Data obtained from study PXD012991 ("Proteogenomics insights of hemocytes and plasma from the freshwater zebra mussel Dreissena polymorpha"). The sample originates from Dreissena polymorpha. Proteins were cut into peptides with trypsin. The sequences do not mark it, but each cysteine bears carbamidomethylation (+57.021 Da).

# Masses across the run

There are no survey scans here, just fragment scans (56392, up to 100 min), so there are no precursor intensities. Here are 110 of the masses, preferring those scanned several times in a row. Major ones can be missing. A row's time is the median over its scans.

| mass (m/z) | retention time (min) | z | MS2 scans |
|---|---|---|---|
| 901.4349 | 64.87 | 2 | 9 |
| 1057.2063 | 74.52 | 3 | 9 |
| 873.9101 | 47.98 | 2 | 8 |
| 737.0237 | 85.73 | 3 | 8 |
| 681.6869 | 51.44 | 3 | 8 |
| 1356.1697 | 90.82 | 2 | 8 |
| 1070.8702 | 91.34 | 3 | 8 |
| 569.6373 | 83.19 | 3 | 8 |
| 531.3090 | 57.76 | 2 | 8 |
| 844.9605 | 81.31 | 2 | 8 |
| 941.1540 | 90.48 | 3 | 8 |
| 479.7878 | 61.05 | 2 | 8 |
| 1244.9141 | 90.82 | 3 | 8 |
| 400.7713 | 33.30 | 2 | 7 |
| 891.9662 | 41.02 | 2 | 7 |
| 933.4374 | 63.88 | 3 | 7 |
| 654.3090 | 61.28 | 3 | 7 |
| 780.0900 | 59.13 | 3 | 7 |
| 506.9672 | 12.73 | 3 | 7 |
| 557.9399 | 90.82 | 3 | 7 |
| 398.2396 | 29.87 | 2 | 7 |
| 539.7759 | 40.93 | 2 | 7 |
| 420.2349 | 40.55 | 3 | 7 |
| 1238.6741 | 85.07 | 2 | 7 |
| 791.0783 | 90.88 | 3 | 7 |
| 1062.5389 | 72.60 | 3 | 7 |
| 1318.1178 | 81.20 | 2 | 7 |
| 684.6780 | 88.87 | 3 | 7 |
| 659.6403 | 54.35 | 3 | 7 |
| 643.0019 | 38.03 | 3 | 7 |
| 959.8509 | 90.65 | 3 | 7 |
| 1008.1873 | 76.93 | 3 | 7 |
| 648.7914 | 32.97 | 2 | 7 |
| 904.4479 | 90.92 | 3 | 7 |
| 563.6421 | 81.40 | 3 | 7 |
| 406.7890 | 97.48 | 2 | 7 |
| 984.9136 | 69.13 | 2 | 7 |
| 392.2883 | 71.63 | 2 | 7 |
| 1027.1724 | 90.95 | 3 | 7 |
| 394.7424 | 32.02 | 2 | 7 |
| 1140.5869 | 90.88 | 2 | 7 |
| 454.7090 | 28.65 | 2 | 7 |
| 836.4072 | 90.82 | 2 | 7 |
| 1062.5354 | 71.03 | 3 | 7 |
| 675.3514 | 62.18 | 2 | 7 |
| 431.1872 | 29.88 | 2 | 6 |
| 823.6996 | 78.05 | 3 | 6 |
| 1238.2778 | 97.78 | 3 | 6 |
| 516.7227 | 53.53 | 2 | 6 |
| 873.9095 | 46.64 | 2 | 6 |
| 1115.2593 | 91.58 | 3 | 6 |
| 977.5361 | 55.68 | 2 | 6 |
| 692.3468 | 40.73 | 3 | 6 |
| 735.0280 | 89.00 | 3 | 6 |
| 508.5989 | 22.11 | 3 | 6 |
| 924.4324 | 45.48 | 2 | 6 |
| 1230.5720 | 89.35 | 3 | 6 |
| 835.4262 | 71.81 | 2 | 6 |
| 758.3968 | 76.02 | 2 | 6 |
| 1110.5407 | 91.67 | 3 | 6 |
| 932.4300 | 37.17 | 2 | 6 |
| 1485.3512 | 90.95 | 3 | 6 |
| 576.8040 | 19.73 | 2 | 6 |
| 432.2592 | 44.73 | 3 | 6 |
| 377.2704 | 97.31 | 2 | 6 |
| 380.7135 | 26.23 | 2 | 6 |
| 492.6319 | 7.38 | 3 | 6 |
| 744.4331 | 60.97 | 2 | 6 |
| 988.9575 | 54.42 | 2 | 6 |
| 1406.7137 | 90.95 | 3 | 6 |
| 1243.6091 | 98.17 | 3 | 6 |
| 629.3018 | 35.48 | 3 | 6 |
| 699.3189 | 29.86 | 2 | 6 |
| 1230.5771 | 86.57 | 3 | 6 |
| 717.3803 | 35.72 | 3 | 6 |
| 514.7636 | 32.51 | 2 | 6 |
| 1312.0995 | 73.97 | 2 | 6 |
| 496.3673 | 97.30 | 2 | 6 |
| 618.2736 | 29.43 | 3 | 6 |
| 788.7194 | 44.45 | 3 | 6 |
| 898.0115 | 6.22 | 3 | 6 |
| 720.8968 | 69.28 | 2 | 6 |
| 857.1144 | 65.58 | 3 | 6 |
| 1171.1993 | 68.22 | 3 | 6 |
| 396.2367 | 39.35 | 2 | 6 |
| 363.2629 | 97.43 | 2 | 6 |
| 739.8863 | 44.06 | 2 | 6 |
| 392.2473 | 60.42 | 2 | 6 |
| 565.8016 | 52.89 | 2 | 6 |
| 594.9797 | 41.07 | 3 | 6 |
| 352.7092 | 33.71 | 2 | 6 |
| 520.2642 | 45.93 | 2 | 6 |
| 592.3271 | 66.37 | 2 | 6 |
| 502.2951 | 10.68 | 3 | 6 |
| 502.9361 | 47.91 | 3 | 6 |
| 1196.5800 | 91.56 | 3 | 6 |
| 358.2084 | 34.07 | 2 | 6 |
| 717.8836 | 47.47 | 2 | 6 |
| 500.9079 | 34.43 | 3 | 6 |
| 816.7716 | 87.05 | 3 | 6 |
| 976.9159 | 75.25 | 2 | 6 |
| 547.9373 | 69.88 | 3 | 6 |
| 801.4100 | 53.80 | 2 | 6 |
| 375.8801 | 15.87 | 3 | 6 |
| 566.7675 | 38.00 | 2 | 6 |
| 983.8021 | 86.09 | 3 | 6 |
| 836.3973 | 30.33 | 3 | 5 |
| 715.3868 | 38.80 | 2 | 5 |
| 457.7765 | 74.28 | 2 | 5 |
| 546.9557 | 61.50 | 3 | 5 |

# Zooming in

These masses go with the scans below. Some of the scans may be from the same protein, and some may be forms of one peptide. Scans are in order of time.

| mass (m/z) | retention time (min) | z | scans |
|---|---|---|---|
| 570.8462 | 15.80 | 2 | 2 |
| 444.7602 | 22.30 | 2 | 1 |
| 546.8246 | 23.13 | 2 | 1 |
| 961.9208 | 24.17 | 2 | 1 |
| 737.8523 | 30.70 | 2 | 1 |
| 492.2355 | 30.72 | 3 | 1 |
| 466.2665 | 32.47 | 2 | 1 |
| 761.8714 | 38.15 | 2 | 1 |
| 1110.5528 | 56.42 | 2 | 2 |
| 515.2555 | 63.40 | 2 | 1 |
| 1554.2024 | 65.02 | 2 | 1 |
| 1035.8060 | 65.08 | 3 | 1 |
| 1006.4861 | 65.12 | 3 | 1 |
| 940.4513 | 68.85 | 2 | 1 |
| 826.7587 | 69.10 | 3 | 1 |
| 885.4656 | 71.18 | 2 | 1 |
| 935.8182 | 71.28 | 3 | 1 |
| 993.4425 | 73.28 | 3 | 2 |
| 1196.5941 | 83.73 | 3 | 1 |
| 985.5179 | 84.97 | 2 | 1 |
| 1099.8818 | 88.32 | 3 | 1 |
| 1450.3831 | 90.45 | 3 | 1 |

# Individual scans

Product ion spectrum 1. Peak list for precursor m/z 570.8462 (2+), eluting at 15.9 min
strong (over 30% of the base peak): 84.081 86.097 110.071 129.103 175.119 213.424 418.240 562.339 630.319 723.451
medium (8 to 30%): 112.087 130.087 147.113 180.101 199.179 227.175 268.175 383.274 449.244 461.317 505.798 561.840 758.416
Peak labels: 175.12 y_1, 418.24 y_4, 630.32 y_6, 758.42 y_7, 227.18 b_2, 383.27 b_3, 723.45 b_6, 449.24 y_8-NH3²⁺, 199.18 a_2, 561.84 precursor-H2O²⁺, 84.08 immonium K-NH3, 86.10 immonium L/I, 112.09 immonium R-NH3
Interpretation: ILRKPDGVSR
Estimated confidence: 0.98
Source protein: RRM domain-containing protein (DPMN_063662, A0A9D4CAY4)

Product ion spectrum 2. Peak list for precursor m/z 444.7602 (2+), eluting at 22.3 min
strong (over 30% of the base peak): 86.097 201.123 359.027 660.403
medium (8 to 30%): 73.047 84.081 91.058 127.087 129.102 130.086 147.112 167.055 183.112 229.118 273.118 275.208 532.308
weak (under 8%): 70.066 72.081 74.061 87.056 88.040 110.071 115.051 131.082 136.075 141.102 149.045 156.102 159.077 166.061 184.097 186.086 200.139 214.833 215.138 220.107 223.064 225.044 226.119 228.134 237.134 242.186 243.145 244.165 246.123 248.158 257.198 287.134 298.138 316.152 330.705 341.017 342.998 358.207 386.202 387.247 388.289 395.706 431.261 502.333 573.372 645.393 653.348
Peak labels: 147.11 y_1, 275.21 y_2, 388.29 y_3, 502.33 y_4, 573.37 y_5, 660.40 y_6, 330.71 y_6²⁺, 387.25 y_7²⁺, 229.12 b_2, 316.15 b_3, 129.10 y_1-H2O, 130.09 y_1-NH3, 257.20 y_2-H2O, 298.14 b_3-H2O, 88.04 a_1, 201.12 a_2, 273.12 int SAN, 386.20 int LSAN, 84.08 immonium K-NH3, 86.10 immonium L/I, 87.06 immonium N
Interpretation: DLSANIKK
Estimated confidence: 0.99
Source protein: TCTP domain-containing protein (DPMN_139283, A0A9D4G983)

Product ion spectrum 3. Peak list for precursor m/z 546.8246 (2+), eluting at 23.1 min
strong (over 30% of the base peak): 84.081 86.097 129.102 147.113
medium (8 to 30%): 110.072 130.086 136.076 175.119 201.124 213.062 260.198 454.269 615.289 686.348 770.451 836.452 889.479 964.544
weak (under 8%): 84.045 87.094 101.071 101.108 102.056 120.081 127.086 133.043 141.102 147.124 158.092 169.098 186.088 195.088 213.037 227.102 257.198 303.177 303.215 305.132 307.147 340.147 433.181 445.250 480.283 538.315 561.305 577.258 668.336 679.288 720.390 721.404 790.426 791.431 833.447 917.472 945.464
Peak labels: 147.11 y_1, 260.20 y_2, 480.28 y_4, 836.45 y_7, 964.54 y_8, 257.20 b_2, 833.45 b_7, 129.10 y_1-H2O, 130.09 y_1-NH3, 101.11 a_1, 538.32 precursor-NH3²⁺, 84.05 immonium Q-NH3, 84.08 immonium K-NH3, 86.10 immonium L/I, 101.07 immonium Q, 136.08 immonium Y
Interpretation: KKDLQGYLK
Estimated confidence: 0.98
Source protein: TCTP domain-containing protein (DPMN_139283, A0A9D4G983)

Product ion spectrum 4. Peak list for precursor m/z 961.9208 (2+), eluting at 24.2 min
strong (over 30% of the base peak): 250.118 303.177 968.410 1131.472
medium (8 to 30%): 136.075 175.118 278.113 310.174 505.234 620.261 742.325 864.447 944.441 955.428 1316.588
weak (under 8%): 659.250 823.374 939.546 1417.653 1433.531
Peak labels: 310.17 y_2, 742.33 y_6, 968.41 y_8, 1131.47 y_9, 1316.59 y_11, 1417.65 y_12, 823.37 y_14²⁺, 278.11 b_2, 955.43 b_8, 250.12 a_2, 136.08 immonium Y
Interpretation: NYNNTGKYPESCGQYK
Estimated confidence: 0.90
Source protein: Phosphoglucomutase (DPMN_117174, A0A9D4KQ52)

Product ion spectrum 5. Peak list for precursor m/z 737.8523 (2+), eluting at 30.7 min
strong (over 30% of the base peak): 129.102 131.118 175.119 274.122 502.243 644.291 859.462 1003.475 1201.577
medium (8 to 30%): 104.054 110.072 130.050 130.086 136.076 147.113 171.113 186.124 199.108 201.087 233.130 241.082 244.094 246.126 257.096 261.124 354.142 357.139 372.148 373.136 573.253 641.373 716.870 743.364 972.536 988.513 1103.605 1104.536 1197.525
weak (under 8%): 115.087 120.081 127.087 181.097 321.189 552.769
Peak labels: 175.12 y_1, 573.25 y_4, 644.29 y_5, 743.36 y_6, 1003.48 y_8, 502.24 y_8²⁺, 1104.54 y_9, 552.77 y_9²⁺, 1201.58 y_10, 274.12 b_2, 246.13 a_2, 171.11 int VA, 181.10 int PT-H2O, 199.11 int PT, 233.13 int PY-CO, 261.12 int PY, 110.07 immonium H, 136.08 immonium Y
Interpretation: LCPTPYVAHCTR
Estimated confidence: 0.99
Source protein: Phosphoglucomutase (DPMN_117174, A0A9D4KQ52)

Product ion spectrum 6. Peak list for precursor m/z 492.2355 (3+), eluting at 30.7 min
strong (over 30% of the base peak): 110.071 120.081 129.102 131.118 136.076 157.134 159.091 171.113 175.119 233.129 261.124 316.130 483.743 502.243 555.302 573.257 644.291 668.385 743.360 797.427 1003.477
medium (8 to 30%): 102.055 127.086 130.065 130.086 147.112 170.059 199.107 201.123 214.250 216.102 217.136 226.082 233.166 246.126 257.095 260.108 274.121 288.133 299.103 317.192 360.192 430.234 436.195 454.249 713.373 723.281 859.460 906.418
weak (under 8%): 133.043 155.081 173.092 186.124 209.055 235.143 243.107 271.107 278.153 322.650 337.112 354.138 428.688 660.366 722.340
The same neutral mass as scan 5, in a different charge state and at about the same time. Recurring here: that scan's b_2, y_1, y_4, y_5, y_6, y_8 and y_8²⁺.
Peak labels: 175.12 y_1, 436.20 y_3, 573.26 y_4, 644.29 y_5, 322.65 y_5²⁺, 743.36 y_6, 906.42 y_7, 1003.48 y_8, 502.24 y_8²⁺, 274.12 b_2, 246.13 a_2, 360.19 int PYV, 110.07 immonium H, 133.04 immonium C(cam), 136.08 immonium Y
Interpretation: LCPTPYVAHCTR
Estimated confidence: 0.99
Source protein: Phosphoglucomutase (DPMN_117174, A0A9D4KQ52)
Further peaks fit a co-eluting peptide: WELTHAAR, charge 2, m/z 492.26; its peaks: 316.13 b_2, 317.19 y_3, 454.25 y_4, 555.30 y_5, 668.39 y_6, 797.43 y_7

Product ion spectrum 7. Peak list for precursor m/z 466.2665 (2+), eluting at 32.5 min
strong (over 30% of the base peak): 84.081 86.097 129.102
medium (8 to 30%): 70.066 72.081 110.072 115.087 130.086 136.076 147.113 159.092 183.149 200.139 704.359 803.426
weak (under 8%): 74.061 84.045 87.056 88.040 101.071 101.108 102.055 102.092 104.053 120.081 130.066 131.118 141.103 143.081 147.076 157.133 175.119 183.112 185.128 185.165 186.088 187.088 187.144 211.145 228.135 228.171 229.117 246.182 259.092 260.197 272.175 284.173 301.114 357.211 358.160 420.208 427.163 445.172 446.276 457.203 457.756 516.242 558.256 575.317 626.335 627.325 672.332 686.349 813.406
Peak labels: 147.11 y_1, 260.20 y_2, 446.28 y_3, 575.32 y_4, 704.36 y_5, 803.43 y_6, 228.17 b_2, 357.21 b_3, 672.33 b_5, 129.10 y_1-H2O, 130.09 y_1-NH3, 686.35 y_5-H2O, 211.15 b_2-NH3, 101.11 a_1, 457.76 precursor-NH3²⁺, 358.16 int VEE, 427.16 int EEW-H2O, 445.17 int EEW, 558.26 int EEWL, 72.08 immonium V, 84.05 immonium E-H2O, 84.08 immonium K-NH3, 86.10 immonium L/I, 102.06 immonium E, 159.09 immonium W
Interpretation: KVEEWLK
Estimated confidence: 0.99
Source protein: Phosphoglucomutase (DPMN_117174, A0A9D4KQ52)

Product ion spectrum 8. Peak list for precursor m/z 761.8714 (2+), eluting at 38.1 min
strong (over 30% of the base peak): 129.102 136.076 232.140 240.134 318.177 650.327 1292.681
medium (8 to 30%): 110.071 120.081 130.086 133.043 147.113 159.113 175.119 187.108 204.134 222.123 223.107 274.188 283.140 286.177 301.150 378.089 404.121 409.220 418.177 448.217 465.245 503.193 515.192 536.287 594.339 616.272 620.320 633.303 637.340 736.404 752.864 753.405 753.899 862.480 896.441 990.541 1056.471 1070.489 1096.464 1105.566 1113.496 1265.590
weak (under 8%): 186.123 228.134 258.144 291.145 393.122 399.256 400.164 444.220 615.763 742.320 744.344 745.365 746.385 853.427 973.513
Peak labels: 147.11 y_1, 204.13 y_2, 318.18 y_3, 465.25 y_4, 536.29 y_5, 650.33 y_6, 862.48 y_8, 990.54 y_9, 1105.57 y_10, 1265.59 y_11, 633.30 y_11²⁺, 258.14 b_2, 418.18 b_3, 129.10 y_1-H2O, 130.09 y_1-NH3, 186.12 y_2-H2O, 187.11 y_2-NH3, 301.15 y_3-NH3, 448.22 y_4-NH3, 746.39 y_7-NH3, 973.51 y_9-NH3, 240.13 b_2-H2O, 400.16 b_3-H2O, 515.19 b_4-H2O, 742.32 b_6-H2O, 752.86 precursor-H2O²⁺, 503.19 int CDQV, 120.08 immonium F, 133.04 immonium C(cam)
Interpretation: EKCDQVINAFNGK
Estimated confidence: 0.99
Source protein: RRM domain-containing protein (DPMN_063662, A0A9D4CAY4)

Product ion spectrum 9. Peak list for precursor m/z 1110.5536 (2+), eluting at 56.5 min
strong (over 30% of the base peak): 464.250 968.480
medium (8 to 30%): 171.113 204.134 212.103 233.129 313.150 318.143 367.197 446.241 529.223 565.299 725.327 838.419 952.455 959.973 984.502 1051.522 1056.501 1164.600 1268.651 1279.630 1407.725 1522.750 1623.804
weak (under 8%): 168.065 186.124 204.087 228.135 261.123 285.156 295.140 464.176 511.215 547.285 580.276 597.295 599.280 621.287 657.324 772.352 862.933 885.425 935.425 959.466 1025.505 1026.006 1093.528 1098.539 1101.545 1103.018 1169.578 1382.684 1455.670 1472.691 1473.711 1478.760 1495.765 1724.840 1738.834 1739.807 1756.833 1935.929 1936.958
Peak labels: 204.13 y_2, 367.20 y_3, 464.25 y_4, 565.30 y_5, 725.33 y_6, 838.42 y_7, 952.46 y_8, 1051.52 y_9, 1164.60 y_10, 1279.63 y_11, 1407.73 y_12, 1522.75 y_13, 1623.80 y_14, 1724.84 y_15, 862.93 y_15²⁺, 1935.93 y_17, 968.48 y_17²⁺, 1025.51 y_18²⁺, 171.11 b_2, 285.16 b_3, 597.30 b_6, 1056.50 b_10, 1169.58 b_11, 1268.65 b_12, 1382.68 b_13, 1495.77 b_14, 1756.83 b_16, 186.12 y_2-H2O, 446.24 y_4-H2O, 547.29 y_5-H2O, 935.43 y_8-NH3, 959.47 y_17-H2O²⁺, 959.97 y_17-NH3²⁺, 580.28 b_6-NH3, 1478.76 b_14-NH3, 1738.83 b_16-H2O, 1739.81 b_16-NH3, 1101.55 precursor-H2O²⁺, 212.10 int NP, 228.14 int LN, 233.13 int PY-CO, 261.12 int PY, 295.14 int PNT-H2O, 313.15 int PNT, 318.14 int PYG, 529.22 int PNTTD, 1026.01 y_18²⁺+i
Interpretation: GLNPNTTDKDLVNLCTPYGK
Estimated confidence: 0.99
Source protein: RRM domain-containing protein (DPMN_063662, A0A9D4CAY4)

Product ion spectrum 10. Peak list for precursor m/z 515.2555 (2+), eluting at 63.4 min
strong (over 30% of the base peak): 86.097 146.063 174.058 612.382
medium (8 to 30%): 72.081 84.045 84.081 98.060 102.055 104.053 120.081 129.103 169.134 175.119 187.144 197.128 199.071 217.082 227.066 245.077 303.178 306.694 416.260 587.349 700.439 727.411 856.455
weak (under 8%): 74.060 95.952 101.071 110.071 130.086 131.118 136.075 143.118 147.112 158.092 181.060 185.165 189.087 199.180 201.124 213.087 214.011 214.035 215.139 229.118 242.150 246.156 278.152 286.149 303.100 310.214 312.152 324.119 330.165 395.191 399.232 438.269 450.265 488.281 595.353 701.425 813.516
Peak labels: 175.12 y_1, 303.18 y_2, 416.26 y_3, 612.38 y_5, 306.69 y_5²⁺, 727.41 y_6, 856.46 y_7, 174.06 b_1, 303.10 b_2, 158.09 y_1-NH3, 286.15 y_2-NH3, 399.23 y_3-NH3, 595.35 y_5-NH3, 146.06 a_1, 169.13 int PV-CO, 197.13 int PV, 213.09 int DP, 217.08 int ED-CO, 227.07 int ED-H2O, 242.15 int LQ, 245.08 int ED, 310.21 int PVL, 438.27 int PVLQ, 72.08 immonium V, 84.05 immonium E-H2O, 86.10 immonium L/I, 101.07 immonium Q, 102.06 immonium E, 104.05 immonium M
Interpretation: [Acetyl]-MEDPVLQR
Estimated confidence: 0.99
Source protein: Phosphoglucomutase (DPMN_117174, A0A9D4KQ52)

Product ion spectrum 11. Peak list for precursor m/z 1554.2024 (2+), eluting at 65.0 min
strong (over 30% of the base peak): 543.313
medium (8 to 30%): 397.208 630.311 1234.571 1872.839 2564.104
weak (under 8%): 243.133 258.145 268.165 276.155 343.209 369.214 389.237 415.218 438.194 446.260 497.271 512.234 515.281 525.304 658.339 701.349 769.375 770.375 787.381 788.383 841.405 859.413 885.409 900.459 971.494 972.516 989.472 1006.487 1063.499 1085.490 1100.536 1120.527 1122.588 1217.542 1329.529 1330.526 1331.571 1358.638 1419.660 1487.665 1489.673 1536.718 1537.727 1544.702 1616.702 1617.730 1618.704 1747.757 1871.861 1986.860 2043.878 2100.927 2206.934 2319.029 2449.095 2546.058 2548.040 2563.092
Peak labels: 276.16 y_2, 389.24 y_3, 446.26 y_4, 543.31 y_5, 658.34 y_6, 787.38 y_7, 900.46 y_8, 971.49 y_9, 1100.54 y_10, 1358.64 y_12, 1487.67 y_13, 1616.70 y_14, 1871.86 y_17, 515.28 b_5, 630.31 b_6, 701.35 b_7, 788.38 b_8, 859.41 b_9, 1006.49 b_10, 1063.50 b_11, 1120.53 b_12, 1234.57 b_13, 1489.67 b_16, 1618.70 b_17, 1747.76 b_18, 2319.03 b_23, 2563.09 b_25, 258.15 y_2-H2O, 525.30 y_5-H2O, 769.38 y_7-H2O, 497.27 b_5-H2O, 770.38 b_8-H2O, 841.41 b_9-H2O, 989.47 b_10-NH3, 1217.54 b_13-NH3, 2546.06 b_25-NH3, 1544.70 precursor-NH3²⁺, 243.13 int LE, 268.17 int PGL, 397.21 int PGLE, 2564.10 b_25+i
Interpretation: KGESIDASAFGGNPSAEEEEEALEDPGLEK selected as M+2
Estimated confidence: 0.99
Source protein: TCTP domain-containing protein (DPMN_139283, A0A9D4G983)

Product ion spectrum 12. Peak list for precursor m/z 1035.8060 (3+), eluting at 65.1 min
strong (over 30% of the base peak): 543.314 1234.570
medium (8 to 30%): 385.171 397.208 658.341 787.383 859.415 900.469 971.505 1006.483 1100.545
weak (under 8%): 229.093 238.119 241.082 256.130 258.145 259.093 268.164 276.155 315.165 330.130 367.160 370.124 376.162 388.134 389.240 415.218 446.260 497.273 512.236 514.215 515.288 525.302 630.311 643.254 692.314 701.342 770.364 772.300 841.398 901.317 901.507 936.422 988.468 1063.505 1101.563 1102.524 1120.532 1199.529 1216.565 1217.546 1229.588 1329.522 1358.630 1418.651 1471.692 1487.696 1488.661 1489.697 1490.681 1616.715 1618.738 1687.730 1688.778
Peak labels: 276.16 y_2, 389.24 y_3, 446.26 y_4, 543.31 y_5, 658.34 y_6, 787.38 y_7, 900.47 y_8, 971.51 y_9, 1100.55 y_10, 1229.59 y_11, 1358.63 y_12, 1616.72 y_14, 936.42 y_17²⁺, 315.17 b_3, 515.29 b_5, 258.15 b_5²⁺, 630.31 b_6, 701.34 b_7, 859.42 b_9, 1006.48 b_10, 1063.51 b_11, 1120.53 b_12, 1234.57 b_13, 1418.65 b_15, 1489.70 b_16, 1618.74 b_17, 525.30 y_5-H2O, 385.17 b_4-NH3, 497.27 b_5-H2O, 770.36 b_8-H2O, 841.40 b_9-H2O, 988.47 b_10-H2O, 1102.52 b_12-H2O, 1216.57 b_13-H2O, 1217.55 b_13-NH3, 1471.69 b_16-H2O, 229.09 int GGN, 238.12 int PSA-H2O, 241.08 int EE-H2O, 256.13 int PSA, 259.09 int EE, 268.16 int PGL, 330.13 int AEE, 370.12 int EEE-H2O, 376.16 int FGGN, 388.13 int EEE, 397.21 int PGLE, 514.22 int PSAEE, 643.25 int PSAEEE
Interpretation: KGESIDASAFGGNPSAEEEEEALEDPGLEK
Estimated confidence: 0.99
Source protein: TCTP domain-containing protein (DPMN_139283, A0A9D4G983)

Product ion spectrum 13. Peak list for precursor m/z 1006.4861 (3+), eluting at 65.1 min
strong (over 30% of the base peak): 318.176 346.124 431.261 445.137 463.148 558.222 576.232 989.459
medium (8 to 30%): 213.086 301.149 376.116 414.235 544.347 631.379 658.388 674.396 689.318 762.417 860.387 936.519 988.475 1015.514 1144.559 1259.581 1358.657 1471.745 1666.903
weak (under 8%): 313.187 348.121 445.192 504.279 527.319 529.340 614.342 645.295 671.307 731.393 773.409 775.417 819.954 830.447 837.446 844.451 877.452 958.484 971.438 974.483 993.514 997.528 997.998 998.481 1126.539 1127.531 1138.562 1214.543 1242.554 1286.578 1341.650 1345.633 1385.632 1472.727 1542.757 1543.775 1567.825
Peak labels: 529.34 y_4, 658.39 y_5, 773.41 y_6, 844.45 y_7, 958.48 y_8, 1015.51 y_9, 1144.56 y_10, 1259.58 y_11, 1358.66 y_12, 1471.75 y_13, 1542.76 y_14, 645.30 b_5, 1345.63 b_11, 998.48 y_9-NH3, 1126.54 y_10-H2O, 1127.53 y_10-NH3, 1242.55 y_11-NH3, 1341.65 y_12-NH3, 671.31 y_12-NH3²⁺, 1214.54 b_10-H2O
Interpretation: WSKNETDNKEIQ[Deamidated]ALVDEGNADELQLR selected as M+1
Estimated confidence: 0.55
Other contenders: WSKNETDNKEIQALVDEGNADELQLR selected as M+2 [0.30]
The extra dalton could be deamidation or an isotope peak.
Source protein: Phosphoglucomutase (DPMN_117174, A0A9D4KQ52)

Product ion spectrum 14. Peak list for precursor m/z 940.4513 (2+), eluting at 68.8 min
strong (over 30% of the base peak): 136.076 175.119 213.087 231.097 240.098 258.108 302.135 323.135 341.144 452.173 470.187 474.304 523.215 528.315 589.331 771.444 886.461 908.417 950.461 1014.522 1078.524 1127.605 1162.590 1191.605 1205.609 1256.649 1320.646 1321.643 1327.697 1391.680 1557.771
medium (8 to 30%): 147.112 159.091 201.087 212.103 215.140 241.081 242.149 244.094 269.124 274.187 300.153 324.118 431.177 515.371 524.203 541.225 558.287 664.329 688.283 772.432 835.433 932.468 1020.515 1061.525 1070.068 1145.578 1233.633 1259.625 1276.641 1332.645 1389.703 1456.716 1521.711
Peak labels: 175.12 y_1, 274.19 y_2, 474.30 y_4, 589.33 y_5, 835.43 y_7, 950.46 y_8, 1078.52 y_9, 1191.61 y_10, 1320.65 y_11, 1391.68 y_12, 258.11 b_2, 688.28 b_6, 886.46 y_8-CH4SO, 1014.52 y_9-CH4SO, 1127.61 y_10-CH4SO, 1256.65 y_11-CH4SO, 1557.77 y_14-CH4SO, 240.10 b_2-H2O, 241.08 b_2-NH3, 341.14 b_3-H2O, 470.19 b_4-H2O, 541.23 b_5-H2O, 302.14 int TEA, 431.18 int TEAE, 1321.64 y_11+i
Interpretation: EQTEAELQDM[Oxidation]VDSIVR selected as M+1
Estimated confidence: 0.90
Source protein: Phosphoglucomutase (DPMN_117174, A0A9D4KQ52)

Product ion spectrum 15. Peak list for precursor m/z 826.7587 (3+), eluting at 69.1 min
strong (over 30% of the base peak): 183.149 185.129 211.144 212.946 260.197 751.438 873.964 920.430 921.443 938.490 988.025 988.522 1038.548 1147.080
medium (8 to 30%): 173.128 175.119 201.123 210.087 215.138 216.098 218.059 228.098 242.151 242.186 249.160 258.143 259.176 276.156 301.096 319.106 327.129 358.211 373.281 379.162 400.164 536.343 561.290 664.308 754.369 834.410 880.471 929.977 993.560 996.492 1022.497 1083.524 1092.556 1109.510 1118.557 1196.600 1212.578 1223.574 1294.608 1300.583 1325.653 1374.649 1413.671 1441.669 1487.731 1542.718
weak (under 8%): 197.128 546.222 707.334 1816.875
Peak labels: none
Interpretation: no peptide assigned
Some peaks fit a peptide that may have been co-isolated: AIGCTVEPLREEEIESQYILK, charge 3, m/z 826.43; its peaks: 185.13 b_2, 242.15 b_3, 260.20 y_2, 373.28 y_3, 536.34 y_4, 751.44 y_6, 993.56 y_8

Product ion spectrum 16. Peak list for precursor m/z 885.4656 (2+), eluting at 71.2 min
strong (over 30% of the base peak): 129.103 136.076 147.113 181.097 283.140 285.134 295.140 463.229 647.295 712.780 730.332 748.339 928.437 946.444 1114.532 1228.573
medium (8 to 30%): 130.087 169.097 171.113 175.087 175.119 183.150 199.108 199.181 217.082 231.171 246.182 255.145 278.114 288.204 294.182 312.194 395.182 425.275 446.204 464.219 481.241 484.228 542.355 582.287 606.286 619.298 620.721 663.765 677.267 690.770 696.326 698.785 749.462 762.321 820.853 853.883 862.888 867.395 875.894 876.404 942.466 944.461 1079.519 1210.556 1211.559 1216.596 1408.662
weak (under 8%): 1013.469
Peak labels: 231.17 y_2, 542.36 y_5, 285.13 b_2, 484.23 b_4, 647.30 b_5, 748.34 b_6, 946.44 b_8, 1114.53 b_10, 1228.57 b_11, 395.18 b_3-H2O, 730.33 b_6-H2O, 928.44 b_8-H2O, 1210.56 b_11-H2O, 1211.56 b_11-NH3, 1408.66 b_13-H2O, 619.30 a_5, 169.10 int PA, 171.11 int TP-CO, 181.10 int TP-H2O, 199.11 int TP, 283.14 int PAN, 294.18 int PTI-H2O, 312.19 int PTI, 425.28 int PTIL, 481.24 int PTPAN, 136.08 immonium Y
Interpretation: HFQAYTPTPANPTILV
Estimated confidence: 0.99
Source protein: RRM domain-containing protein (DPMN_063662, A0A9D4CAY4)

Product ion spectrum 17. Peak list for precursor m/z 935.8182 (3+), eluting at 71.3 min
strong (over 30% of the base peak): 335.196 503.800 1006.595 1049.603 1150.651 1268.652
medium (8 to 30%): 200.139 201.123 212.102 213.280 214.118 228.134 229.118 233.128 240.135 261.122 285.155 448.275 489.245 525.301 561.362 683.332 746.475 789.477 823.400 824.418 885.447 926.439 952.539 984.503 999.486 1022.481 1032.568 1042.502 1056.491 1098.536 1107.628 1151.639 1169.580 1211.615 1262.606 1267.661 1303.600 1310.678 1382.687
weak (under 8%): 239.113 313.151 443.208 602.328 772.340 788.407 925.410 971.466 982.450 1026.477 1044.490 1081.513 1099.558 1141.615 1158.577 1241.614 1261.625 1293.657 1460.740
Compared with scan 9, this peptide measures about 585.34 Da heavier. The peaks in common include that scan's b_3, b_10, b_11, b_12 and b_13. Moved by the same mass: scan 9's y_2 to 789.48 (y_7 here), y_3 to 952.54 (y_8 here), y_4 to 1049.60 (y_9 here), y_5 to 1150.65 (y_10 here), y_6 to 1310.68 (y_11 here).
Peak labels: 335.20 y_3, 448.28 y_4, 561.36 y_5, 789.48 y_7, 952.54 y_8, 1049.60 y_9, 525.30 y_9²⁺, 1150.65 y_10, 1310.68 y_11, 285.16 b_3, 1056.49 b_10, 1169.58 b_11, 1268.65 b_12, 1382.69 b_13, 1032.57 y_9-NH3, 1293.66 y_11-NH3, 683.33 b_13-NH3²⁺, 313.15 int PNT, 489.25 int PYGK[Carbamyl], 602.33 int PYGK[Carbamyl]I
Interpretation: GLNPNTTDKDLVNLCTPYGK[Carbamyl]IISTK
Estimated confidence: 0.90
Source protein: RRM domain-containing protein (DPMN_063662, A0A9D4CAY4)

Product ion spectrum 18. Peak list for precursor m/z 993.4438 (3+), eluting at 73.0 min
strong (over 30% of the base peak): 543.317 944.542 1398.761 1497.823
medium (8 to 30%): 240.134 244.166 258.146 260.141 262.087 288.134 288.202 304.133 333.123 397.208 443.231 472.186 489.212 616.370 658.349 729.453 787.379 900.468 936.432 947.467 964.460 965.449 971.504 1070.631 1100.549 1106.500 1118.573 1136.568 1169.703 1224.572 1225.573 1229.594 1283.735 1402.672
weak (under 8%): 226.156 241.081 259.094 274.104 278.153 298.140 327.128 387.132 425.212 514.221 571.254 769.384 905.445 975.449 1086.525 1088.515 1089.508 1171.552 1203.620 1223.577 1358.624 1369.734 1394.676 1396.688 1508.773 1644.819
Peak labels: 543.32 y_5, 658.35 y_6, 787.38 y_7, 900.47 y_8, 971.50 y_9, 1100.55 y_10, 1229.59 y_11, 1358.62 y_12, 936.43 y_17²⁺, 274.10 b_3, 258.15 y_2-H2O, 769.38 y_7-H2O, 397.21 int PGLE
Interpretation: GESIDASAFGGNPSAEEEEEALEDPGLEK selected as M+1
Estimated confidence: 0.90
Source protein: TCTP domain-containing protein (DPMN_139283, A0A9D4G983)

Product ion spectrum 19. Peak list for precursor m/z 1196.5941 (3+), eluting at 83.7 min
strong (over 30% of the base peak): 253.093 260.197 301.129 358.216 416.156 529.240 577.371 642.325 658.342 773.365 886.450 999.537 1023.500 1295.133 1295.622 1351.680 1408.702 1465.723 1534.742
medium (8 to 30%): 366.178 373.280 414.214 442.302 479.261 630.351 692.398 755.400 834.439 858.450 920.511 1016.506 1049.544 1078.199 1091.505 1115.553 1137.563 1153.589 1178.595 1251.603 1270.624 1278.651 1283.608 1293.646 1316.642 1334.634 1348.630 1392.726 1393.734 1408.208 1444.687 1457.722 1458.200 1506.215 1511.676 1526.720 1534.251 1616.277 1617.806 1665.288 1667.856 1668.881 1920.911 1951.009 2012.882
Peak labels: 260.20 y_2, 373.28 y_3, 577.37 y_5, 692.40 y_6, 920.51 y_8, 1049.54 y_9, 1178.60 y_10, 1667.86 y_14, 834.44 y_14²⁺, 1251.60 y_21²⁺, 1295.13 y_22²⁺, 1351.68 y_23²⁺, 1408.21 y_24²⁺, 1465.72 y_25²⁺, 1534.25 y_26²⁺, 358.22 b_3, 658.34 b_5, 773.37 b_6, 886.45 b_7, 999.54 b_8, 1444.69 b_12, 1920.91 b_16, 1334.63 b_22²⁺, 1506.22 b_25²⁺, 858.45 a_7, 253.09 int HD, 301.13 int YH, 366.18 int HDI, 414.21 int IYH, 416.16 int YHD, 479.26 int HDII, 529.24 int IYHD, 1408.70 y_24²⁺+i, 1534.74 y_26²⁺+i
Interpretation: MIIYHDIISNDELFTDSFRVEEVEDGFILK
Estimated confidence: 0.99
Source protein: TCTP domain-containing protein (DPMN_139283, A0A9D4G983)

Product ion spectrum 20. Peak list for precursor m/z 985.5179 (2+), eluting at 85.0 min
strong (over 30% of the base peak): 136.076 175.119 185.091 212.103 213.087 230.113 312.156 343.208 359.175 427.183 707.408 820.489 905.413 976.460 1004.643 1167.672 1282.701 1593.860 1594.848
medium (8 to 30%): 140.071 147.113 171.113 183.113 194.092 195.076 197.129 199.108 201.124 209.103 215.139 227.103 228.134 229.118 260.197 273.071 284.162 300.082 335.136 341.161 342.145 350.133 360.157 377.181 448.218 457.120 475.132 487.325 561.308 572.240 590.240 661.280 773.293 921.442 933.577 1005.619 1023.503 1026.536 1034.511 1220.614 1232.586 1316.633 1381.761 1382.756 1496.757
Peak labels: 147.11 y_1, 260.20 y_2, 487.33 y_4, 707.41 y_6, 820.49 y_7, 933.58 y_8, 1167.67 y_10, 1282.70 y_11, 1381.76 y_12, 1593.86 y_14, 230.11 b_2, 377.18 b_3, 212.10 b_2-H2O, 213.09 b_2-NH3, 359.18 b_3-H2O, 360.16 b_3-NH3, 572.24 b_5-NH3, 171.11 int LG, 228.13 int NI, 312.16 int PDV, 335.14 int GYN, 350.13 int DYA, 427.18 int PDVD, 448.22 int LGYN, 661.28 int PDVDYA, 136.08 immonium Y, 1382.76 y_12+i
Interpretation: QTFPDVDYALLGYNILK
Estimated confidence: 0.99
Source protein: MACPF domain-containing protein (DPMN_009899, A0A9D4S111)

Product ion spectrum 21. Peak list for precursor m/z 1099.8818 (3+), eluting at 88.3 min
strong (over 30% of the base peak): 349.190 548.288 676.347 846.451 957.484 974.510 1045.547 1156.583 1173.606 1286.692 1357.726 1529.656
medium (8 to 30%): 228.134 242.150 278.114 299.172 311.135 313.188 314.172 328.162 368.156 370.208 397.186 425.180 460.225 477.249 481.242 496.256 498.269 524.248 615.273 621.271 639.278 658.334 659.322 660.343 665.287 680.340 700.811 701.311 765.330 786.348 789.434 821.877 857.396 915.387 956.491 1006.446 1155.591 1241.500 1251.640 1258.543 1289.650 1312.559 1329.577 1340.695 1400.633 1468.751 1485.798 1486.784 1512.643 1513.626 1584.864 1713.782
Peak labels: 349.19 y_3, 477.25 y_4, 548.29 y_5, 676.35 y_6, 789.43 y_7, 846.45 y_8, 974.51 y_9, 1045.55 y_10, 1173.61 y_11, 1286.69 y_12, 1357.73 y_13, 1485.80 y_14, 1584.86 y_15, 278.11 b_3, 425.18 b_4, 524.25 b_5, 639.28 b_6, 786.35 b_7, 915.39 b_8, 1258.54 b_11, 1329.58 b_12, 1529.66 b_14, 1713.78 b_16, 460.23 y_4-NH3, 659.32 y_6-NH3, 957.48 y_9-NH3, 1156.58 y_11-NH3, 1340.70 y_13-NH3, 1468.75 y_14-NH3, 621.27 b_6-H2O, 1241.50 b_11-NH3, 1312.56 b_12-NH3, 1512.64 b_14-NH3, 397.19 a_4, 496.26 a_5, 228.13 int VQ, 242.15 int LQ, 299.17 int AVQ, 313.19 int QAL, 314.17 int AEL, 328.16 int QAQ, 370.21 int AVQA
Interpretation: GYGFVDFETNQAAELAVQALQAQGIQAQMAK
Estimated confidence: 0.99
Source protein: RRM domain-containing protein (DPMN_063662, A0A9D4CAY4)

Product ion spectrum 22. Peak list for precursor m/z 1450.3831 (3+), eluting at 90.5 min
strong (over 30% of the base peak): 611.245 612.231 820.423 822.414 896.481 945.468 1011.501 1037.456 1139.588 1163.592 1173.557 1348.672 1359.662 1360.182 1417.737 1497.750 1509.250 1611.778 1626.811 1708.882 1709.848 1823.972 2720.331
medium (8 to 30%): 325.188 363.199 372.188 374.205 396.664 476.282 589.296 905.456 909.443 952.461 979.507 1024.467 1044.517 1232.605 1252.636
Peak labels: 363.20 y_3, 476.28 y_4, 896.48 y_8, 1011.50 y_9, 1139.59 y_10, 1497.75 y_13, 1626.81 y_14, 1173.56 y_20²⁺, 1360.18 y_23²⁺, 1509.25 y_26²⁺, 611.25 b_5-H2O, 612.23 b_5-NH3, 1037.46 b_9-NH3, 1611.78 b_14-NH3, 325.19 int NLP, 374.21 int PLY, 589.30 int PTNLY
Interpretation: QQEQDPTNLYIANLPLYFSEQN[Deamidated]LENMLKDYGTVISTR selected as M+2
Estimated confidence: 0.35
Other contenders: QQEQDPTNLYIAN[Deamidated]LPLYFSEQNLENMLKDYGTVISTR selected as M+2 [0.30]; QQEQDPTNLYIANLPLYFSEQ[Deamidated]NLENMLKDYGTVISTR selected as M+2 [0.15]
Source protein: RRM domain-containing protein (DPMN_063662, A0A9D4CAY4), if the peptide is right

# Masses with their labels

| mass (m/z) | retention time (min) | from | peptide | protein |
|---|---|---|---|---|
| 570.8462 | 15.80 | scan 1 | ILRKPDGVSR | RRM domain-containing protein (A0A9D4CAY4) |
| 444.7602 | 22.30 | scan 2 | DLSANIKK | TCTP domain-containing protein (A0A9D4G983) |
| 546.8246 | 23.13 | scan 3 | KKDLQGYLK | TCTP domain-containing protein (A0A9D4G983) |
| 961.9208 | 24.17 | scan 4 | NYNNTGKYPESCGQYK | Phosphoglucomutase (A0A9D4KQ52) |
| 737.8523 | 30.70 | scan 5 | LCPTPYVAHCTR | Phosphoglucomutase (A0A9D4KQ52) |
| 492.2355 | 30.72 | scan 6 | LCPTPYVAHCTR | Phosphoglucomutase (A0A9D4KQ52) |
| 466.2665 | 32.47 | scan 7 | KVEEWLK | Phosphoglucomutase (A0A9D4KQ52) |
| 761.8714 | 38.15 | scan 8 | EKCDQVINAFNGK | RRM domain-containing protein (A0A9D4CAY4) |
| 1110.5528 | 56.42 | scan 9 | GLNPNTTDKDLVNLCTPYGK | RRM domain-containing protein (A0A9D4CAY4) |
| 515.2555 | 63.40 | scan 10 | [Acetyl]-MEDPVLQR | Phosphoglucomutase (A0A9D4KQ52) |
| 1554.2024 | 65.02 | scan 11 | KGESIDASAFGGNPSAEEEEEALEDPGLEK selected as M+2 | TCTP domain-containing protein (A0A9D4G983) |
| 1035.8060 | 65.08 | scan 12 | KGESIDASAFGGNPSAEEEEEALEDPGLEK | TCTP domain-containing protein (A0A9D4G983) |
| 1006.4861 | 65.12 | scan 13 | WSKNETDNKEIQ[Deamidated]ALVDEGNADELQLR selected as M+1 (uncertain) | Phosphoglucomutase (A0A9D4KQ52) |
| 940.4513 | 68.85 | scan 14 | EQTEAELQDM[Oxidation]VDSIVR selected as M+1 | Phosphoglucomutase (A0A9D4KQ52) |
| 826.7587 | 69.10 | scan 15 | unassigned | - |
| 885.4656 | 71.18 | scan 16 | HFQAYTPTPANPTILV | RRM domain-containing protein (A0A9D4CAY4) |
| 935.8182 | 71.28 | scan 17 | GLNPNTTDKDLVNLCTPYGK[Carbamyl]IISTK | RRM domain-containing protein (A0A9D4CAY4) |
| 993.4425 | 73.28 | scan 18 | GESIDASAFGGNPSAEEEEEALEDPGLEK selected as M+1 | TCTP domain-containing protein (A0A9D4G983) |
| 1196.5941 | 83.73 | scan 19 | MIIYHDIISNDELFTDSFRVEEVEDGFILK | TCTP domain-containing protein (A0A9D4G983) |
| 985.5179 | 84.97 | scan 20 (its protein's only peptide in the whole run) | QTFPDVDYALLGYNILK | MACPF domain-containing protein (A0A9D4S111) (rests on one peptide) |
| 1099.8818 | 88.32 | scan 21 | GYGFVDFETNQAAELAVQALQAQGIQAQMAK | RRM domain-containing protein (A0A9D4CAY4) |
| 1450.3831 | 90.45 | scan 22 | QQEQDPTNLYIANLPLYFSEQN[Deamidated]LENMLKDYGTVISTR selected as M+2 (only a guess) | RRM domain-containing protein (A0A9D4CAY4), if the peptide is right |

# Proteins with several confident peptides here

- Scans 1, 8, 9, 16, 17 and 21: 6 peptides of RRM domain-containing protein (DPMN_063662, A0A9D4CAY4). These scans cover residues 46-70, 82-112, 150-159, 170-182 and 307-322 of its 322 residues. Scan 22 may belong here too.
- Scans 2, 3, 11, 12, 18 and 19: 5 peptides of TCTP domain-containing protein (DPMN_139283, A0A9D4G983). These scans cover residues 1-30, 39-68, 88-96 and 122-129 of its 181 residues.
- Scans 4, 5, 6, 7, 10, 13 and 14: 6 peptides of Phosphoglucomutase (DPMN_117174, A0A9D4KQ52). These scans cover residues 1-41, 126-137, 558-573 and 642-657 of its 672 residues.